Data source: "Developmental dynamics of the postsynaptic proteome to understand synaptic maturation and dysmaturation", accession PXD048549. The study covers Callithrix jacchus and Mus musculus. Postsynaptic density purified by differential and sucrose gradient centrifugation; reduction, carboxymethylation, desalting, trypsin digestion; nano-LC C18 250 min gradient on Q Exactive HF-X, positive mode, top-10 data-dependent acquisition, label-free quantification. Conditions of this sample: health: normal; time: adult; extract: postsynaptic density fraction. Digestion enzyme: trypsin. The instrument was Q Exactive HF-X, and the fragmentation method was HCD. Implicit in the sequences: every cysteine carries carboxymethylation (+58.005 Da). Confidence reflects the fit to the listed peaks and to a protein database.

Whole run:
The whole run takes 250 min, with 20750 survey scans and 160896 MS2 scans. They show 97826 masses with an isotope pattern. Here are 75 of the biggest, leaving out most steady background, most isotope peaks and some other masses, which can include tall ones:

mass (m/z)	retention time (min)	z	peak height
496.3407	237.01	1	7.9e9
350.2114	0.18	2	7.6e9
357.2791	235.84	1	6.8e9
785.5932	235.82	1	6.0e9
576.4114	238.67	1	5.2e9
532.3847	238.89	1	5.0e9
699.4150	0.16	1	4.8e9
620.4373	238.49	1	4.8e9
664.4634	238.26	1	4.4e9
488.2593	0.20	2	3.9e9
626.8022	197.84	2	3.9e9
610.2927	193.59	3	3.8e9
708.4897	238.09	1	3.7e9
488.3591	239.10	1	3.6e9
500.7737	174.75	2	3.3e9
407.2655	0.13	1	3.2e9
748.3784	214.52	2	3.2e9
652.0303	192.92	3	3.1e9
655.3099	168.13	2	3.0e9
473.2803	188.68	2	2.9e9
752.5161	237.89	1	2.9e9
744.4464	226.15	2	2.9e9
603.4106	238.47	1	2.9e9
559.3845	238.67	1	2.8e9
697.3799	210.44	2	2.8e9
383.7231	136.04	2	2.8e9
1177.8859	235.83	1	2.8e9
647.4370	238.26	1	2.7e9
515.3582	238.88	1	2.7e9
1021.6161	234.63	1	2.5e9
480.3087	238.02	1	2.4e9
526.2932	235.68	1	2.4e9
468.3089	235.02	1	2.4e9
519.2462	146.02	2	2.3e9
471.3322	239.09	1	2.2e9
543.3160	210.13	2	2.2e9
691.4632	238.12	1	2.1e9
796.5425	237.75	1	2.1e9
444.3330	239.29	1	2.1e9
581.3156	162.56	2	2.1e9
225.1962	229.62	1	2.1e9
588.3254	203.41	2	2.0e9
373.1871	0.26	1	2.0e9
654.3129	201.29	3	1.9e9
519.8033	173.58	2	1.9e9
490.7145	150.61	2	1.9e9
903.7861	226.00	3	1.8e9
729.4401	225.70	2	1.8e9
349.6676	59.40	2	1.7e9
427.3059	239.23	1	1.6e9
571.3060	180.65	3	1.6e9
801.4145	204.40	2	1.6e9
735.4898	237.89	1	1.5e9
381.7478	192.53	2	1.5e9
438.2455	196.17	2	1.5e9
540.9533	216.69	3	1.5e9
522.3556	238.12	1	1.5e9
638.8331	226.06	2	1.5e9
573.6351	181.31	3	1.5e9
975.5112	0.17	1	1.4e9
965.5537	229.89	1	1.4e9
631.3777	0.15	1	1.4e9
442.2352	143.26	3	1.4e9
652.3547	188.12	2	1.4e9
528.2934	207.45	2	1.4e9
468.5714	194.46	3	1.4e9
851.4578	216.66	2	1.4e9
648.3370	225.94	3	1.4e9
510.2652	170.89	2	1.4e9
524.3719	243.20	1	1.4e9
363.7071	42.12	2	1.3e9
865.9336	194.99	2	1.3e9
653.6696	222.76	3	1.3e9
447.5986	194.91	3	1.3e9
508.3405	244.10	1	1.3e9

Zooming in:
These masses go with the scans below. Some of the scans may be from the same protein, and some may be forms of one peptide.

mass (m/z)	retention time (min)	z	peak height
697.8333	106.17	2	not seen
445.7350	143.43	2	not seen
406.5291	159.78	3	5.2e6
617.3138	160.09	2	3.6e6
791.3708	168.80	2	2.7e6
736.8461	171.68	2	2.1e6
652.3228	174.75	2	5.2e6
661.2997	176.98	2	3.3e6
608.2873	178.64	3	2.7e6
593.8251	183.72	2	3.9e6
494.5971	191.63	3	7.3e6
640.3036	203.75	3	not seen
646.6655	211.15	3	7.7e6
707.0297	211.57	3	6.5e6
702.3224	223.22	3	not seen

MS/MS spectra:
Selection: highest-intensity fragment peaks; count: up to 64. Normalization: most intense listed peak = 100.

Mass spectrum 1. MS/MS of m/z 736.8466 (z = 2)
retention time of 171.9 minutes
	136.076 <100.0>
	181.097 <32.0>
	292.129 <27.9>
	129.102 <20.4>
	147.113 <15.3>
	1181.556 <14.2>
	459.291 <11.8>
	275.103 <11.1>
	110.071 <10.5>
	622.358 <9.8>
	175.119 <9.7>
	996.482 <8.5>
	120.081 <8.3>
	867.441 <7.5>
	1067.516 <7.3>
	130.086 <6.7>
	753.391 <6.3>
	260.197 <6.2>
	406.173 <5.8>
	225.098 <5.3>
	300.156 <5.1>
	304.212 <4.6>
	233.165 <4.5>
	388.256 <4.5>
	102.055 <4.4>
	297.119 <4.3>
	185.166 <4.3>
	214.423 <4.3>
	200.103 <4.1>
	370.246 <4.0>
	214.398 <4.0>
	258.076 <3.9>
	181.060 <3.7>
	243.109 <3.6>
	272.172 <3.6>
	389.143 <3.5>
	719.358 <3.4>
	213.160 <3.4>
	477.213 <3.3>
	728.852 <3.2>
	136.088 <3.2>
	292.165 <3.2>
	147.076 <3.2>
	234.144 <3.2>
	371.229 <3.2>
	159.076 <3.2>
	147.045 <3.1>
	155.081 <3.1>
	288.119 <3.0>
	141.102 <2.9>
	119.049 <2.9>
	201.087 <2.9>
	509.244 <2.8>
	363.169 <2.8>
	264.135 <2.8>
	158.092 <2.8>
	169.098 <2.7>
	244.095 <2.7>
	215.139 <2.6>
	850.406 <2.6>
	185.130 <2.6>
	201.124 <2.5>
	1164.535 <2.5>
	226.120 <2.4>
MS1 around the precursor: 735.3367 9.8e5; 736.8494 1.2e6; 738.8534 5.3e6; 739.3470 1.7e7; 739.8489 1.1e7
ID: YQNAENMYAQIK
Confidence in the match: 0.99
From: Microtubule-actin cross-linking factor 1 isoform a (MACF1, U3FUT6)
Ions assigned:
ion	m/z
y1	147.113
y2	260.197
y3	388.256
y4	459.291
y5	622.358
y6	753.391
y7	867.441
y8	996.482
y9	1067.516
y10	1181.556
b2	292.129
b3	406.173
b4	477.213
y1-H2O	129.102
y1-NH3	130.086
y3-H2O	370.246
y3-NH3	371.229
y7-NH3	850.406
y10-NH3	1164.535
b2-NH3	275.103
b3-NH3	389.143
a2	264.135
int. AQ	200.103
int. AE	201.087
int. QN	243.109
int. EN	244.095
int. YAQ	363.169
immonium E	102.055
immonium Y	136.076

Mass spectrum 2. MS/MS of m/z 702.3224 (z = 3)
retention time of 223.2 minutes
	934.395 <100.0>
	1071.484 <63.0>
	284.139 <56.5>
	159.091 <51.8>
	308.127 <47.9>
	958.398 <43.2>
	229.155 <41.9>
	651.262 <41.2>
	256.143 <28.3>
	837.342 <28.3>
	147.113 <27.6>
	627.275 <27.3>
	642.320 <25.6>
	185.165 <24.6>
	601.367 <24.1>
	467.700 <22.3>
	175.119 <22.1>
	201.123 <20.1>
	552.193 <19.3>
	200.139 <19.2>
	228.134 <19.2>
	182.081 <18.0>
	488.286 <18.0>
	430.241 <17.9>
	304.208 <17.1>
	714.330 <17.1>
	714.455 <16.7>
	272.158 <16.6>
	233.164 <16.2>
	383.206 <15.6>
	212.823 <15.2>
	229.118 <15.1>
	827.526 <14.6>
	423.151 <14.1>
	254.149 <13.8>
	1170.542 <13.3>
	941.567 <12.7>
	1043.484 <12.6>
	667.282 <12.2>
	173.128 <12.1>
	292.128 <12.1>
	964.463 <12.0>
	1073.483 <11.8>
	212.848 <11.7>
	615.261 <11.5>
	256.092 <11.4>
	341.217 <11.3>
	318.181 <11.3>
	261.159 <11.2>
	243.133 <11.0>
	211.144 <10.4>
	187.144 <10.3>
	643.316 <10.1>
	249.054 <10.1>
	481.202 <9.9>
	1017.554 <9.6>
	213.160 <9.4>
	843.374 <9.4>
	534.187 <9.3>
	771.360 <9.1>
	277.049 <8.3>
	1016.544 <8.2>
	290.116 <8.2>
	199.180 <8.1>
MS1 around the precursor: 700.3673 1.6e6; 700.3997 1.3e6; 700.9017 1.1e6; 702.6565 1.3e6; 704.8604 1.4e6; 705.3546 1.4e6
ID: YQWHVEDLVPWVEDCK at M+1
Confidence in the match: 0.99
From: Microtubule-actin cross-linking factor 1 isoform a (MACF1, U3FUT6)
Ions assigned:
ion	m/z
y1	147.113
y2	308.127
y3	423.151
y4	552.193
y5	651.262
y6	837.342
y7	934.395
y7++	467.700
b2	292.128
b4	615.261
b5	714.330
b6	843.374
b7	958.398
b8	1071.484
b9	1170.542
y2-H2O	290.116
y4-H2O	534.187
a8	1043.484
int. LV-CO	185.165
int. VE-CO	201.123
int. LV	213.160
int. VE	229.118
int. DC-CO	249.054
int. PW-CO	256.143
int. DC	277.049
int. PW	284.139
int. VPW	383.206
int. HVED	481.202
int. PWVED	627.275
immonium W	159.091

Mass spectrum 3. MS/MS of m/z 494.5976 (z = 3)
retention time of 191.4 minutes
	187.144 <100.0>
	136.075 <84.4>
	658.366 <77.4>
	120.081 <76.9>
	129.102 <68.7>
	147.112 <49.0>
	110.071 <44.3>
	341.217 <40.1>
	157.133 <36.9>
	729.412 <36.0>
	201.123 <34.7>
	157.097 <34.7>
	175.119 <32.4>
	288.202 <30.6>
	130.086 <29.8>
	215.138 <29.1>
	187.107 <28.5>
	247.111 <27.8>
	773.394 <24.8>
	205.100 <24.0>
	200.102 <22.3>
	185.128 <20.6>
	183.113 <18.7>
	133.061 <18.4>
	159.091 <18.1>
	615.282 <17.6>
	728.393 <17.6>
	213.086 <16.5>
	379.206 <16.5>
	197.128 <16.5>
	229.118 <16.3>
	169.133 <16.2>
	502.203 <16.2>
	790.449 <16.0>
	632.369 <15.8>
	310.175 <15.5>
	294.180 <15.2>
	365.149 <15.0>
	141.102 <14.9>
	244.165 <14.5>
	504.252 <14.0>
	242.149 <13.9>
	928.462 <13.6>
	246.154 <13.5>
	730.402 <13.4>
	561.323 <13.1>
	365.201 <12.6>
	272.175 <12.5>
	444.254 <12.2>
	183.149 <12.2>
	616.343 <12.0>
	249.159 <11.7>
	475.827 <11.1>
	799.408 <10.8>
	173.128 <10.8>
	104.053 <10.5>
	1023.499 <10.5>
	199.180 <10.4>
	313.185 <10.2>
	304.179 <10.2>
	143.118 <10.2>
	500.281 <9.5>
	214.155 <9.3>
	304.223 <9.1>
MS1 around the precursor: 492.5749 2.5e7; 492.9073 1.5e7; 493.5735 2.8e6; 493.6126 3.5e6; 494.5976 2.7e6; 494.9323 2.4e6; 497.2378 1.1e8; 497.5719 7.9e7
ID: IAQLQEALLHCGK
Confidence in the match: 0.99
From: Microtubule-actin cross-linking factor 1 isoform a (MACF1, U3FUT6)
Ions assigned:
ion	m/z
y1	147.112
y3	365.149
y4	502.203
y5	615.282
y7	799.408
y8	928.462
b2	185.128
b3	313.185
y1-H2O	129.102
y1-NH3	130.086
y2-NH3	187.107
a2	157.133
immonium H	110.071

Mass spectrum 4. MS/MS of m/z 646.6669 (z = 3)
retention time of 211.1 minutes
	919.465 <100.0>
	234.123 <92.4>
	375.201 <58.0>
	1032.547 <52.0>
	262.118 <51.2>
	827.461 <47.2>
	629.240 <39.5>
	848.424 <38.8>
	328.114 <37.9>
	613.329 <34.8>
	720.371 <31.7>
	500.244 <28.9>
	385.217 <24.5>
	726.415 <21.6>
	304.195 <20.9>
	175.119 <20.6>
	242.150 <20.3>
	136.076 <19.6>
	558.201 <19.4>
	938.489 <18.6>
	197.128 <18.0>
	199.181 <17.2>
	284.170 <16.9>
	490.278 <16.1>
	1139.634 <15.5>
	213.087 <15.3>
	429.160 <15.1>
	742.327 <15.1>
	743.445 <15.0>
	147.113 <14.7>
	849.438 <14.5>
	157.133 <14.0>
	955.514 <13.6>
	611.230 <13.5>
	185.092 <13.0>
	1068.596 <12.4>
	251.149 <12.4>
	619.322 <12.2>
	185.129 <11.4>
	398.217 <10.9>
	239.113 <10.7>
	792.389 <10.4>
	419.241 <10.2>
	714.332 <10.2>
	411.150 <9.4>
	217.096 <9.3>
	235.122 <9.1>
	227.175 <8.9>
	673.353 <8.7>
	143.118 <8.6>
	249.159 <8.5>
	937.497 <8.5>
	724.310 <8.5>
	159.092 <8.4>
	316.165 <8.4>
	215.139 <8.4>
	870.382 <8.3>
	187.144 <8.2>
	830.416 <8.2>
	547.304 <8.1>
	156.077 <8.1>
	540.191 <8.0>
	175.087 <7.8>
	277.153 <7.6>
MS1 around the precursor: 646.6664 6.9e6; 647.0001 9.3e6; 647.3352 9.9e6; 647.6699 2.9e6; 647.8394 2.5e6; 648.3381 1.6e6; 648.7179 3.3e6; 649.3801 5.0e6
ID: GALPDDTEALQTLIDTHK
Confidence in the match: 0.99
From: Microtubule-actin cross-linking factor 1 isoform a (MACF1, U3FUT6)
Ions assigned:
ion	m/z
y1	147.113
y2	284.170
y3	385.217
y4	500.244
y5	613.329
y6	726.415
y7	827.461
y8	955.514
y9	1068.596
y10	1139.634
b3	242.150
b9	870.382
y8-H2O	937.497
y8-NH3	938.489
int. PDD	328.114
int. PDDT	429.160
int. PDDTE	558.201
int. PDDTEA	629.240

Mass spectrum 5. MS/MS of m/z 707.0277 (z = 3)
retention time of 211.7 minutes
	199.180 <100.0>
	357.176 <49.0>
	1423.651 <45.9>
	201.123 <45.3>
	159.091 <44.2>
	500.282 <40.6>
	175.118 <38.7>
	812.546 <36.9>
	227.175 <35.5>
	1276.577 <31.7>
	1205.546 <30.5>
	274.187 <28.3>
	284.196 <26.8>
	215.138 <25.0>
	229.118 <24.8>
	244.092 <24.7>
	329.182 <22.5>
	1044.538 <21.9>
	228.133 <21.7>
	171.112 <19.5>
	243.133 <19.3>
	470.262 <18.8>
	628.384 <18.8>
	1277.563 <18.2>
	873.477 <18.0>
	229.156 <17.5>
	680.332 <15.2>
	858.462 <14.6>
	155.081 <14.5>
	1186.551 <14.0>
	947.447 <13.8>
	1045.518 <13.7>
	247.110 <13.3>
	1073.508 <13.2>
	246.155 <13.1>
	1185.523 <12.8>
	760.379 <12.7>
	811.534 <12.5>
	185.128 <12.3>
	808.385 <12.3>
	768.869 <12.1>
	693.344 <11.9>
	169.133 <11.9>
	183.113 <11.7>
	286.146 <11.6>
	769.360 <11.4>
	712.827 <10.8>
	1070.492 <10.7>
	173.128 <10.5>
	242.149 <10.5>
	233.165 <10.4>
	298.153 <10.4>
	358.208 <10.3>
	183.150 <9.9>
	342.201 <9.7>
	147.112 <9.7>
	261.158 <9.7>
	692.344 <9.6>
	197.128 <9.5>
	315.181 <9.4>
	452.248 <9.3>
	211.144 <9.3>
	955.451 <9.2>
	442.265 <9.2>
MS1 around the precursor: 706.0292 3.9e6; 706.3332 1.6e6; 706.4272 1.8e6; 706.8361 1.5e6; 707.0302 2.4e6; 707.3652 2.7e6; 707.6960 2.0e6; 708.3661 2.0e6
ID: ILGADLIFACGETEKPEVR
Confidence in the match: 0.99
From: Microtubule-actin cross-linking factor 1 isoform a (MACF1, U3FUT6)
Ions assigned:
ion	m/z
y1	175.118
y2	274.187
y4	500.282
y7	858.462
y9	1044.538
y10	1205.546
y11	1276.577
y12	1423.651
y13++	768.869
b2	227.175
b3	284.196
b5	470.262
b5-H2O	452.248
a2	199.180
a5	442.265
int. LGA	242.149
int. GAD	244.092
int. DLI	342.201
int. LGAD	357.176

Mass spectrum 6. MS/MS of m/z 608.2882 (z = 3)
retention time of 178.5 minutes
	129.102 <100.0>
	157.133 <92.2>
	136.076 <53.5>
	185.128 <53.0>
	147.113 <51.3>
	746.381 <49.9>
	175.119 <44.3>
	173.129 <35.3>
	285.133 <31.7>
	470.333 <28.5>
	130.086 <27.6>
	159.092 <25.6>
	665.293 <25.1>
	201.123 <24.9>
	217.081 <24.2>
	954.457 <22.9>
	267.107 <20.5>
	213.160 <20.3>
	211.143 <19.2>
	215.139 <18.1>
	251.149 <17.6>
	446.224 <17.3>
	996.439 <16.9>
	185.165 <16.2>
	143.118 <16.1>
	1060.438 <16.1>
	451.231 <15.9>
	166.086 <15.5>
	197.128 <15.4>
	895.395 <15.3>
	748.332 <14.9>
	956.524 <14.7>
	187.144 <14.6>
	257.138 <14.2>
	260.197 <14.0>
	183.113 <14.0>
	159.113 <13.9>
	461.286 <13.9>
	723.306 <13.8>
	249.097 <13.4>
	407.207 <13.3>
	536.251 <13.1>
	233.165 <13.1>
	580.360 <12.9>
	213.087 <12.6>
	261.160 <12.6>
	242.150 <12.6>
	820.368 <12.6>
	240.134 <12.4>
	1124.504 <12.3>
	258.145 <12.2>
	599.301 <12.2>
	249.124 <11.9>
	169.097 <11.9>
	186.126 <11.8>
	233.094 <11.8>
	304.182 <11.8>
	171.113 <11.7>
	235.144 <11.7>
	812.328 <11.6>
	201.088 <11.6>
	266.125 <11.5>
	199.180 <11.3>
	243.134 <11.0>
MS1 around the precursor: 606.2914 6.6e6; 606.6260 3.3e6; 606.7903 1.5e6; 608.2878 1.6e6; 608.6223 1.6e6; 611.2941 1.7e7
ID: ALIAEHQTFM(ox)EEMTR
Confidence in the match: 0.99
From: Microtubule-actin cross-linking factor 1 isoform a (MACF1, U3FUT6)
Ions assigned:
ion	m/z
y1	175.119
y3	407.207
y4	536.251
y5	665.293
y6	812.328
y8	1060.438
b2	185.128
y6-CH4SO	748.332
y7-CH4SO	895.395
y8-CH4SO	996.439
y9-CH4SO	1124.504
b7-NH3	746.381
a2	157.133
int. IAEH	451.231

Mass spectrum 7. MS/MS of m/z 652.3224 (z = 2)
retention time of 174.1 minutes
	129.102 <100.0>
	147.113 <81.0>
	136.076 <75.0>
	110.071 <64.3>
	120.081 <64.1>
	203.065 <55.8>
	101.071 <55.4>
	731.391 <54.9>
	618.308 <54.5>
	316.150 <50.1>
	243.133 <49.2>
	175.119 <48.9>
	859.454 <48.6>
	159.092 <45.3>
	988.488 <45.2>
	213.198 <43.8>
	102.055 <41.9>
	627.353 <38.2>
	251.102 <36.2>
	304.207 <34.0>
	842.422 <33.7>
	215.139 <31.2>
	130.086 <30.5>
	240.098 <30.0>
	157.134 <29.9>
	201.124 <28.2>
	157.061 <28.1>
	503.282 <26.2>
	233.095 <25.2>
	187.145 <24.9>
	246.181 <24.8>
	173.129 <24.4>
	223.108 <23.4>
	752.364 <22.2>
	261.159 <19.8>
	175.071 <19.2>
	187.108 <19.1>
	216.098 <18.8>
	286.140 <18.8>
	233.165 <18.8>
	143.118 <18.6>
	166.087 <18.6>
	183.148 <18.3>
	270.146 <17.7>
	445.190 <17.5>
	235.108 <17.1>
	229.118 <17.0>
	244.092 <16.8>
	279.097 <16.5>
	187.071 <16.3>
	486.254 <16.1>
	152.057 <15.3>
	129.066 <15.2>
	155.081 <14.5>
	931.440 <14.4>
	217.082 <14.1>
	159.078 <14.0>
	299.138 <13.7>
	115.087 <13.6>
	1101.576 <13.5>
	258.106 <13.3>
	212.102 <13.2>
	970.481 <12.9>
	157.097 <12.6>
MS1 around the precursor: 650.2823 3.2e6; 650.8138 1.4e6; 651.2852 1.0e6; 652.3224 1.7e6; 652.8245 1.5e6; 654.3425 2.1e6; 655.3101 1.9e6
ID: SDLEQLDQEVK
Confidence in the match: 0.99
From: Microtubule-actin cross-linking factor 1 isoform a (MACF1, U3FUT6)
Ions assigned:
ion	m/z
y1	147.113
y2	246.181
y4	503.282
y5	618.308
y6	731.391
y7	859.454
y8	988.488
y9	1101.576
b2	203.065
b3	316.150
b4	445.190
y1-H2O	129.102
y1-NH3	130.086
y4-NH3	486.254
y7-NH3	842.422
y8-H2O	970.481
a2	175.071
immonium Q	101.071
immonium E	102.055

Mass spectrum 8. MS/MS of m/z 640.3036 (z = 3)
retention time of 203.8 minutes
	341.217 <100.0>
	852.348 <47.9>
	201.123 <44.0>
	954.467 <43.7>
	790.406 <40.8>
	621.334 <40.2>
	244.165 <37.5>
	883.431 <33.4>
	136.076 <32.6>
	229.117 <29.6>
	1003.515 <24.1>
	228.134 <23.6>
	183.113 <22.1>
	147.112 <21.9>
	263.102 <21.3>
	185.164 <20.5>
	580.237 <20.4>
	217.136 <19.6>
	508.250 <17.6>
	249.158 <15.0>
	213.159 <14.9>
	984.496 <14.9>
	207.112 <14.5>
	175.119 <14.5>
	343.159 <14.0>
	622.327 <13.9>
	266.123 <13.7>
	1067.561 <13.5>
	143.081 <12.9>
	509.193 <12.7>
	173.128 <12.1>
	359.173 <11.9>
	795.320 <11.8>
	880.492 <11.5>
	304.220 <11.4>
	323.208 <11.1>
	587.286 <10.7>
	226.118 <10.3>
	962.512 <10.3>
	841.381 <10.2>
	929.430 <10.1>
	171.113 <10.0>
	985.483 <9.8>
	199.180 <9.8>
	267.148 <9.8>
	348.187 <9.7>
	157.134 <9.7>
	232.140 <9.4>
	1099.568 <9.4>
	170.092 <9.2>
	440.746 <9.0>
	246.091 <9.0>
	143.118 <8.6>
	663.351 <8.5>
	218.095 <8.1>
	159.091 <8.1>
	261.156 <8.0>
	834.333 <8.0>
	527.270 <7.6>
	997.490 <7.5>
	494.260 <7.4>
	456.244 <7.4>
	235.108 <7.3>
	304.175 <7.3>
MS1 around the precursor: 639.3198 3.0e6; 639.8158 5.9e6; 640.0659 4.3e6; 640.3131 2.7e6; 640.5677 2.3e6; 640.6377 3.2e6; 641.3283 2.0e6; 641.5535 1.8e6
ID: HQLEIFDALGSQACSNK
Confidence in the match: 0.99
From: Microtubule-actin cross-linking factor 1 isoform a (MACF1, U3FUT6)
Ions assigned:
ion	m/z
y1	147.112
y2	261.156
y3	348.187
y4	509.193
y5	580.237
y7	795.320
y8	852.348
b2	266.123
b4	508.250
b5	621.334
b7	883.431
b8	954.467
b9	1067.561
y8-H2O	834.333

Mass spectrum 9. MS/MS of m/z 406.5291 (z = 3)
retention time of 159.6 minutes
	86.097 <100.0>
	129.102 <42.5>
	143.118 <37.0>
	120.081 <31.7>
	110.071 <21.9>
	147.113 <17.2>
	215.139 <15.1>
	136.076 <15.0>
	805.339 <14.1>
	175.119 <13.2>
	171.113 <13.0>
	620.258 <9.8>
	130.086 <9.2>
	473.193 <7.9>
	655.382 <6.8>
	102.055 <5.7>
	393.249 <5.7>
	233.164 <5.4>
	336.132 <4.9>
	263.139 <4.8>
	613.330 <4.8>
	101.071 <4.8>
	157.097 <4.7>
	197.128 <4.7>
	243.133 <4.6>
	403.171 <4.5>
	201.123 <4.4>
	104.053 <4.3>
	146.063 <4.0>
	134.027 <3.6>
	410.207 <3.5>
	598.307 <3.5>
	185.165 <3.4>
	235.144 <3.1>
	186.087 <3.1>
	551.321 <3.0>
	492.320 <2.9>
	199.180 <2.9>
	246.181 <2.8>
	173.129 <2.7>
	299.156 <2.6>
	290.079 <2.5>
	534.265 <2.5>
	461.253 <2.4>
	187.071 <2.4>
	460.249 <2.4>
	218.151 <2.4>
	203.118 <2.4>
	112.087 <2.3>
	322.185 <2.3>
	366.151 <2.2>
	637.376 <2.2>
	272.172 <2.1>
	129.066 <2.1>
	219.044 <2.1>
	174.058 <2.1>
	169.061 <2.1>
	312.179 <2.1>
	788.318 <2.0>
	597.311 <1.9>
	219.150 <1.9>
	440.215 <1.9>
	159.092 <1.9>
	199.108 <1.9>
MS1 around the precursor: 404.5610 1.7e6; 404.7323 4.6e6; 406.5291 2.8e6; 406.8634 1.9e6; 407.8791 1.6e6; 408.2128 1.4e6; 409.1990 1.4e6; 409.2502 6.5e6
ID: LEGIGQFHCR
Confidence in the match: 0.99
From: Microtubule-actin cross-linking factor 1 isoform a (MACF1, U3FUT6)
Ions assigned:
ion	m/z
y1	175.119
y2	336.132
y3	473.193
y4	620.258
y6	805.339
y6++	403.171
b2	243.133
y5-NH3++	366.151
y6-NH3	788.318
a2	215.139
int. GI-CO	143.118
int. EG-H2O	169.061
int. GI	171.113
int. GQ	186.087
int. EG	187.071
immonium L/I	86.097
immonium Q	101.071
immonium E	102.055
immonium H	110.071
immonium R-NH3	112.087
immonium F	120.081

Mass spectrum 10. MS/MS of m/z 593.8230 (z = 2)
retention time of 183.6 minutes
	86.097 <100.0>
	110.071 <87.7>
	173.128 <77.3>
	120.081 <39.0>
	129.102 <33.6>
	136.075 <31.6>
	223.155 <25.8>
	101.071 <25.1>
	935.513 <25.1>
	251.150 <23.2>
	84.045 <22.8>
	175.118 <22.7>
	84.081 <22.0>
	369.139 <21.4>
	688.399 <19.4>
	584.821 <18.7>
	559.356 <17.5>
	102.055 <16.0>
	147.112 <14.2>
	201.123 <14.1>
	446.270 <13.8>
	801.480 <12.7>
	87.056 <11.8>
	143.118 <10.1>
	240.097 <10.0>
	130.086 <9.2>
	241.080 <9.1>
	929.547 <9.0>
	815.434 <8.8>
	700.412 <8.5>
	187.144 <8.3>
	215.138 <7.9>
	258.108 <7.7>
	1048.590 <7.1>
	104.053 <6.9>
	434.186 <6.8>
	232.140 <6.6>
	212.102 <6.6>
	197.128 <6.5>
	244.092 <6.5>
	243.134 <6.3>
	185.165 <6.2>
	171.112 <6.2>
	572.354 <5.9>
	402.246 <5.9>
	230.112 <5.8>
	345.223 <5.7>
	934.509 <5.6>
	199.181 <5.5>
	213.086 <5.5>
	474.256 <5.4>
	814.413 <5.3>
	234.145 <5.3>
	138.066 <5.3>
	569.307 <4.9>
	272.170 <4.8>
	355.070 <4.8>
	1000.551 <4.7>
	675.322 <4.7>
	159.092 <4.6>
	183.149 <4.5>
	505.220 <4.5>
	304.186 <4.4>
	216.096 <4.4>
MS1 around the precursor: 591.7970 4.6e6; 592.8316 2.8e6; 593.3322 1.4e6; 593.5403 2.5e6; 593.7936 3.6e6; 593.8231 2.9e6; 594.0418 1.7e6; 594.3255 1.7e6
ID: QEQLELTLGR
Confidence in the match: 0.99
From: Microtubule-actin cross-linking factor 1 isoform a (MACF1, U3FUT6)
Ions assigned:
ion	m/z
y1	175.118
y2	232.140
y3	345.223
y4	446.270
y5	559.356
y6	688.399
y7	801.480
y8	929.547
b2	258.108
b2-H2O	240.097
b2-NH3	241.080
b3-NH3	369.139
a1	101.071
a2	230.112
precursor-H2O++	584.821
immonium E-H2O	84.045
immonium L/I	86.097
immonium E	102.055
Probable co-eluting peptide: SLENYHFVDEHGKDQGINIR, 4+, precursor 593.54. Ions: b2 201.123, y3 402.246, y5 572.354, y6 700.412, y7 815.434, y9 1000.551

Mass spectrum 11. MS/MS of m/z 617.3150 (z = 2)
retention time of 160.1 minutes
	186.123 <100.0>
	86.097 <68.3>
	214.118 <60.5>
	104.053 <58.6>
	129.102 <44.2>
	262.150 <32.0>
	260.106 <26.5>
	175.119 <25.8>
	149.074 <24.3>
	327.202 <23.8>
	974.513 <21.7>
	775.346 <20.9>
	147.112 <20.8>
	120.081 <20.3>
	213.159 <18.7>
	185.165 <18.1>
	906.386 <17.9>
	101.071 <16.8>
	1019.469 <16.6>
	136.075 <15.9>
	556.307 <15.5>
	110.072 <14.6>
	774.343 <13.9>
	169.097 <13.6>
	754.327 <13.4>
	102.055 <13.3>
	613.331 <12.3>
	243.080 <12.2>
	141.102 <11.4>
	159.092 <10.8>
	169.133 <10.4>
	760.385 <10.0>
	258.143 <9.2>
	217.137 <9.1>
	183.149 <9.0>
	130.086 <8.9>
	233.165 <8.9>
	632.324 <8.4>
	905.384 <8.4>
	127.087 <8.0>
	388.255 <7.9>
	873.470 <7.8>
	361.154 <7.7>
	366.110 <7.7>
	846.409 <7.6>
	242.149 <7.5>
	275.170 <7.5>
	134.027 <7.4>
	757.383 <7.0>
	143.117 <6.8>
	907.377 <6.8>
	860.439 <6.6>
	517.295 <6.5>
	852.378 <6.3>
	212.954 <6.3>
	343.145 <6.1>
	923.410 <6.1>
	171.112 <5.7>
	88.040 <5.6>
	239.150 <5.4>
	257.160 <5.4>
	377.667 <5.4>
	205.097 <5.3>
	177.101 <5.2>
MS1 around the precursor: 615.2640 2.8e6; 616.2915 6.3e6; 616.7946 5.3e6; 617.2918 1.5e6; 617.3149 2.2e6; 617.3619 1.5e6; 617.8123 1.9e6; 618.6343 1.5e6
ID: MQTLQDELQK
Confidence in the match: 0.90
From: Microtubule-actin cross-linking factor 1 isoform a (MACF1, U3FUT6)
Ions assigned:
ion	m/z
y1	147.112
y2	275.170
y3	388.255
y4	517.295
y5	632.324
y6	760.385
y7	873.470
y8	974.513
b2	260.106
b3	361.154
y1-H2O	129.102
y1-NH3	130.086
y2-H2O	257.160
y2-NH3	258.143
b2-NH3	243.080
b3-H2O	343.145
immonium L/I	86.097
immonium D	88.040
immonium Q	101.071
immonium E	102.055
immonium M	104.053
Probable co-eluting peptide: NVLMCGPPGTGK, 2+, precursor 616.29. Ions: b2 214.118, b3 327.202, y6 556.307, y7 613.331, y8 774.343, y9 905.384

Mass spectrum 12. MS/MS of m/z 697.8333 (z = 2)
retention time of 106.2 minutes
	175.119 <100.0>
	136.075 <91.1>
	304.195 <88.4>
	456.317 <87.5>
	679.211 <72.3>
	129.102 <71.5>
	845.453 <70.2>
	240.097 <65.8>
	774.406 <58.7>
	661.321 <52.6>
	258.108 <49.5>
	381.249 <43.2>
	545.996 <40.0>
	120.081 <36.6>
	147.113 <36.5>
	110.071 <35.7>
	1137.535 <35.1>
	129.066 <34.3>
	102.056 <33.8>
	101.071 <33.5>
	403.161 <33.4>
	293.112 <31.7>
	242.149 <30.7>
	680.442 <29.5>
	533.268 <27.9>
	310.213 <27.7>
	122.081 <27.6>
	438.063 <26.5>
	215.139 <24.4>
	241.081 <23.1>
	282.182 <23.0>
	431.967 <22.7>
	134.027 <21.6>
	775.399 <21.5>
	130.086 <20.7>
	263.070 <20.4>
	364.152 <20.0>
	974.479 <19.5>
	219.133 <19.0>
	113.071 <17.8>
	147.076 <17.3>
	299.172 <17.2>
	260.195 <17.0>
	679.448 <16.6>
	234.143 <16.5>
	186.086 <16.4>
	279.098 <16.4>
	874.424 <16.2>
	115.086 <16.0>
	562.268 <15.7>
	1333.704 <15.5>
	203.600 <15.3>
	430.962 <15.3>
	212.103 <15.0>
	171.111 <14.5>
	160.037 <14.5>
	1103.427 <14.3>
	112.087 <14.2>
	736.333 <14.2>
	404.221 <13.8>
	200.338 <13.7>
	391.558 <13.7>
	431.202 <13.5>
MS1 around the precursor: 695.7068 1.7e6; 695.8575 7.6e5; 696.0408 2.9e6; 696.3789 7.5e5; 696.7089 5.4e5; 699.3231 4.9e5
ID: EQYEALQEQTR
Confidence in the match: 0.99
From: Microtubule-actin cross-linking factor 1 isoform a (MACF1, U3FUT6)
Ions assigned:
ion	m/z
y1	175.119
y3	404.221
y4	533.268
y5	661.321
y6	774.406
y7	845.453
y8	974.479
y9	1137.535
b2	258.108
b2-H2O	240.097
b2-NH3	241.081
b3-H2O	403.161
a1	102.056
immonium Q	101.071
immonium R-NH3	112.087
immonium Y	136.075

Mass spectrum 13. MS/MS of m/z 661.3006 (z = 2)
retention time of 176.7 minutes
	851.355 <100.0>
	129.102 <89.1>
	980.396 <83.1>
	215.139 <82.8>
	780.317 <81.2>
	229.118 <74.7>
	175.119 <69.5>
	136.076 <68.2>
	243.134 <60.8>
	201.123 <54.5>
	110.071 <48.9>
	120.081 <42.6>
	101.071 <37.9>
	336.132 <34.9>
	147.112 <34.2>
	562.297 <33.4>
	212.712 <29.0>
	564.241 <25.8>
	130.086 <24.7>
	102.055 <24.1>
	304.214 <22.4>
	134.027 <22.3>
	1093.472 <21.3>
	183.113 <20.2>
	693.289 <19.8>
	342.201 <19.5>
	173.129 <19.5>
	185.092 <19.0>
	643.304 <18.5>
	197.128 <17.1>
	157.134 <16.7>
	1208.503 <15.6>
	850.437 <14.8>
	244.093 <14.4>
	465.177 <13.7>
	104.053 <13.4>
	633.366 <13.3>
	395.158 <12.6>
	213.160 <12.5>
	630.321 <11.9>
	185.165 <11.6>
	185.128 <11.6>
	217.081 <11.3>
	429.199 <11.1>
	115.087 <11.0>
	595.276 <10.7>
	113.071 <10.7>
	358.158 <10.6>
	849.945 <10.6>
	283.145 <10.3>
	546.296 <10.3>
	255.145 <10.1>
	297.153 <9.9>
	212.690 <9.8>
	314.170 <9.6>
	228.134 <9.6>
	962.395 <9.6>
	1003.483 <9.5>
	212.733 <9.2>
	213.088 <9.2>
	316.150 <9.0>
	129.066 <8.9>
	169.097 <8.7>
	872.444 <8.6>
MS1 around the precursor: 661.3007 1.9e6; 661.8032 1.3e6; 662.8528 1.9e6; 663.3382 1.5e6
ID: LDIEASEVECR
Confidence in the match: 0.99
From: Microtubule-actin cross-linking factor 1 isoform a (MACF1, U3FUT6)
Ions assigned:
ion	m/z
y1	175.119
y2	336.132
y3	465.177
y4	564.241
y5	693.289
y6	780.317
y7	851.355
y8	980.396
y9	1093.472
y10	1208.503
b2	229.118
b3	342.201
y8-H2O	962.395
a2	201.123
int. IEA	314.170
int. SEV	316.150
int. DIE	358.158
int. DIEA	429.199
immonium E	102.055

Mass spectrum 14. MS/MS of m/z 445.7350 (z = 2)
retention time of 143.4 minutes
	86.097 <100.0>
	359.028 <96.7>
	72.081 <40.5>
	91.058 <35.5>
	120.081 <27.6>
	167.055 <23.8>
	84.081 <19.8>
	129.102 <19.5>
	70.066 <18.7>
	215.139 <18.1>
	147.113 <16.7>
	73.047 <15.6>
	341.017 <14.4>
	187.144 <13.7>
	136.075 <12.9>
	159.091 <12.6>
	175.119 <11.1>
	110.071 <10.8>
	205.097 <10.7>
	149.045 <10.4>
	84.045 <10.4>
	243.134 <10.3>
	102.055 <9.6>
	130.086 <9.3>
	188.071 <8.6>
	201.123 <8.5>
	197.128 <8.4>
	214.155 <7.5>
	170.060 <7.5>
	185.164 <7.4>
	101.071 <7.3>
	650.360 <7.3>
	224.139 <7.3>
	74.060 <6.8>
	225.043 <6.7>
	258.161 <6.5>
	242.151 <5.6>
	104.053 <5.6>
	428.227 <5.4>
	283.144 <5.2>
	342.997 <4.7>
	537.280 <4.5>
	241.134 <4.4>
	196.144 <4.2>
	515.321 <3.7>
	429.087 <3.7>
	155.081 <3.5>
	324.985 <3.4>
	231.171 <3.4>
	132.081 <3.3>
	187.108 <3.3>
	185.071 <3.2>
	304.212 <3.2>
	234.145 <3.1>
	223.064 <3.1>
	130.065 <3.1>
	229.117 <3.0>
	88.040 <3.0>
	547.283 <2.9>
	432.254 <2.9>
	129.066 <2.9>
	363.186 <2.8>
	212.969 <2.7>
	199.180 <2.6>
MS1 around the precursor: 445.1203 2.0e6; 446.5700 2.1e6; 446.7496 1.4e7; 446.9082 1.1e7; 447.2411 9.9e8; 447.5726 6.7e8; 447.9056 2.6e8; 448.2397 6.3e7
ID: WVELTDK
Confidence in the match: 0.65
From: Microtubule-actin cross-linking factor 1 isoform a (MACF1, U3FUT6), if the peptide is right
Ions assigned:
ion	m/z
y1	147.113
y3	363.186
y1-H2O	129.102
y1-NH3	130.086
a2	258.161
immonium V	72.081
immonium T	74.060
immonium E-H2O	84.045
immonium K-NH3	84.081
immonium L/I	86.097
immonium D	88.040
immonium E	102.055
immonium W	159.091

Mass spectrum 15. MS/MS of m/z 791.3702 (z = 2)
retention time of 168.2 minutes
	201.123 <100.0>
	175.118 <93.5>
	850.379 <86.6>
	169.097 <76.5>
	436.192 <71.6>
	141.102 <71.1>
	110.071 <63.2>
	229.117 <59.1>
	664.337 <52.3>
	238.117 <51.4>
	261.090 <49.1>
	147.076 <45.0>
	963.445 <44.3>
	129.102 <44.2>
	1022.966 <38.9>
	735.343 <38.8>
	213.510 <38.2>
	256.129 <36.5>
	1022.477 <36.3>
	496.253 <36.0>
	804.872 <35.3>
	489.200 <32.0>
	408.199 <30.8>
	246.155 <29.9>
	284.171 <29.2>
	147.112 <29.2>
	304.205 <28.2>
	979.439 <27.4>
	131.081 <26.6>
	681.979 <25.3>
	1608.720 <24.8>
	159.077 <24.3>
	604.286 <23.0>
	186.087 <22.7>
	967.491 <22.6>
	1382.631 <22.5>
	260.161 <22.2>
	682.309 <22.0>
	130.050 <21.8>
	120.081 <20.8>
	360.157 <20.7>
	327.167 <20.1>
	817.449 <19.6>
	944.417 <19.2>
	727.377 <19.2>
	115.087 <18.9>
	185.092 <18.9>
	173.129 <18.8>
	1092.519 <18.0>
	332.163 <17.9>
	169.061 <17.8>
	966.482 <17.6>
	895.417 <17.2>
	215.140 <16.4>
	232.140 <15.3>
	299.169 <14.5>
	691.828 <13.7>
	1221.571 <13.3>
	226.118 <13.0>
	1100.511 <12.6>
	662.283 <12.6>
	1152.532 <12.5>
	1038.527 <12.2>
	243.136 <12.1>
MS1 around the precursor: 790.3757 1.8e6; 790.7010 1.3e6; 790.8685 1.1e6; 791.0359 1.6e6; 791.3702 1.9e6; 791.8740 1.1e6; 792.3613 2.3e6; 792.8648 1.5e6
ID: DIMEIEGEPAPDHK at M+1
Confidence in the match: 0.99
From: Microtubule-actin cross-linking factor 1 isoform a (MACF1, U3FUT6)
Ions assigned:
ion	m/z
y1	147.112
y2	284.171
y4	496.253
y6	664.337
y9	979.439
y10	1092.519
y11	1221.571
b2	229.117
b3	360.157
b4	489.200
y1-H2O	129.102
a2	201.123
a3	332.163
immonium H	110.071

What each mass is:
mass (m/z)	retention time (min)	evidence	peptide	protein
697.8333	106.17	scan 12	EQYEALQEQTR	MACF1
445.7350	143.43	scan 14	WVELTDK (uncertain)	MACF1, if the peptide is right
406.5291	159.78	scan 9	LEGIGQFHCR	MACF1
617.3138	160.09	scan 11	MQTLQDELQK	MACF1
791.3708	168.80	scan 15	DIMEIEGEPAPDHK at M+1	MACF1
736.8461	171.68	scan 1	YQNAENMYAQIK	MACF1
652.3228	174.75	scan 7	SDLEQLDQEVK	MACF1
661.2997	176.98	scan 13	LDIEASEVECR	MACF1
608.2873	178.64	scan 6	ALIAEHQTFM(ox)EEMTR	MACF1
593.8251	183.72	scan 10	QEQLELTLGR	MACF1
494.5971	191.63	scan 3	IAQLQEALLHCGK	MACF1
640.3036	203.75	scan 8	HQLEIFDALGSQACSNK	MACF1
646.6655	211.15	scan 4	GALPDDTEALQTLIDTHK	MACF1
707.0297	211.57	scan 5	ILGADLIFACGETEKPEVR	MACF1
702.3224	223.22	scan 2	YQWHVEDLVPWVEDCK at M+1	MACF1

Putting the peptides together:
- Scans 1, 2, 3, 4, 5, 6, 7, 8, 9, 10, 11, 12, 13 and 15: 14 peptides of Microtubule-actin cross-linking factor 1 isoform a (MACF1, U3FUT6). These scans cover residues 1643-1653, 1812-1821, 2002-2015, 2671-2681, 2848-2863, 2971-2987, 3058-3067, 3114-3124, 3160-3169, 3271-3283, 3905-3916, 4109-4127, 4839-4856 and 4961-4975 of its 5441 residues. Scan 14 may belong here too.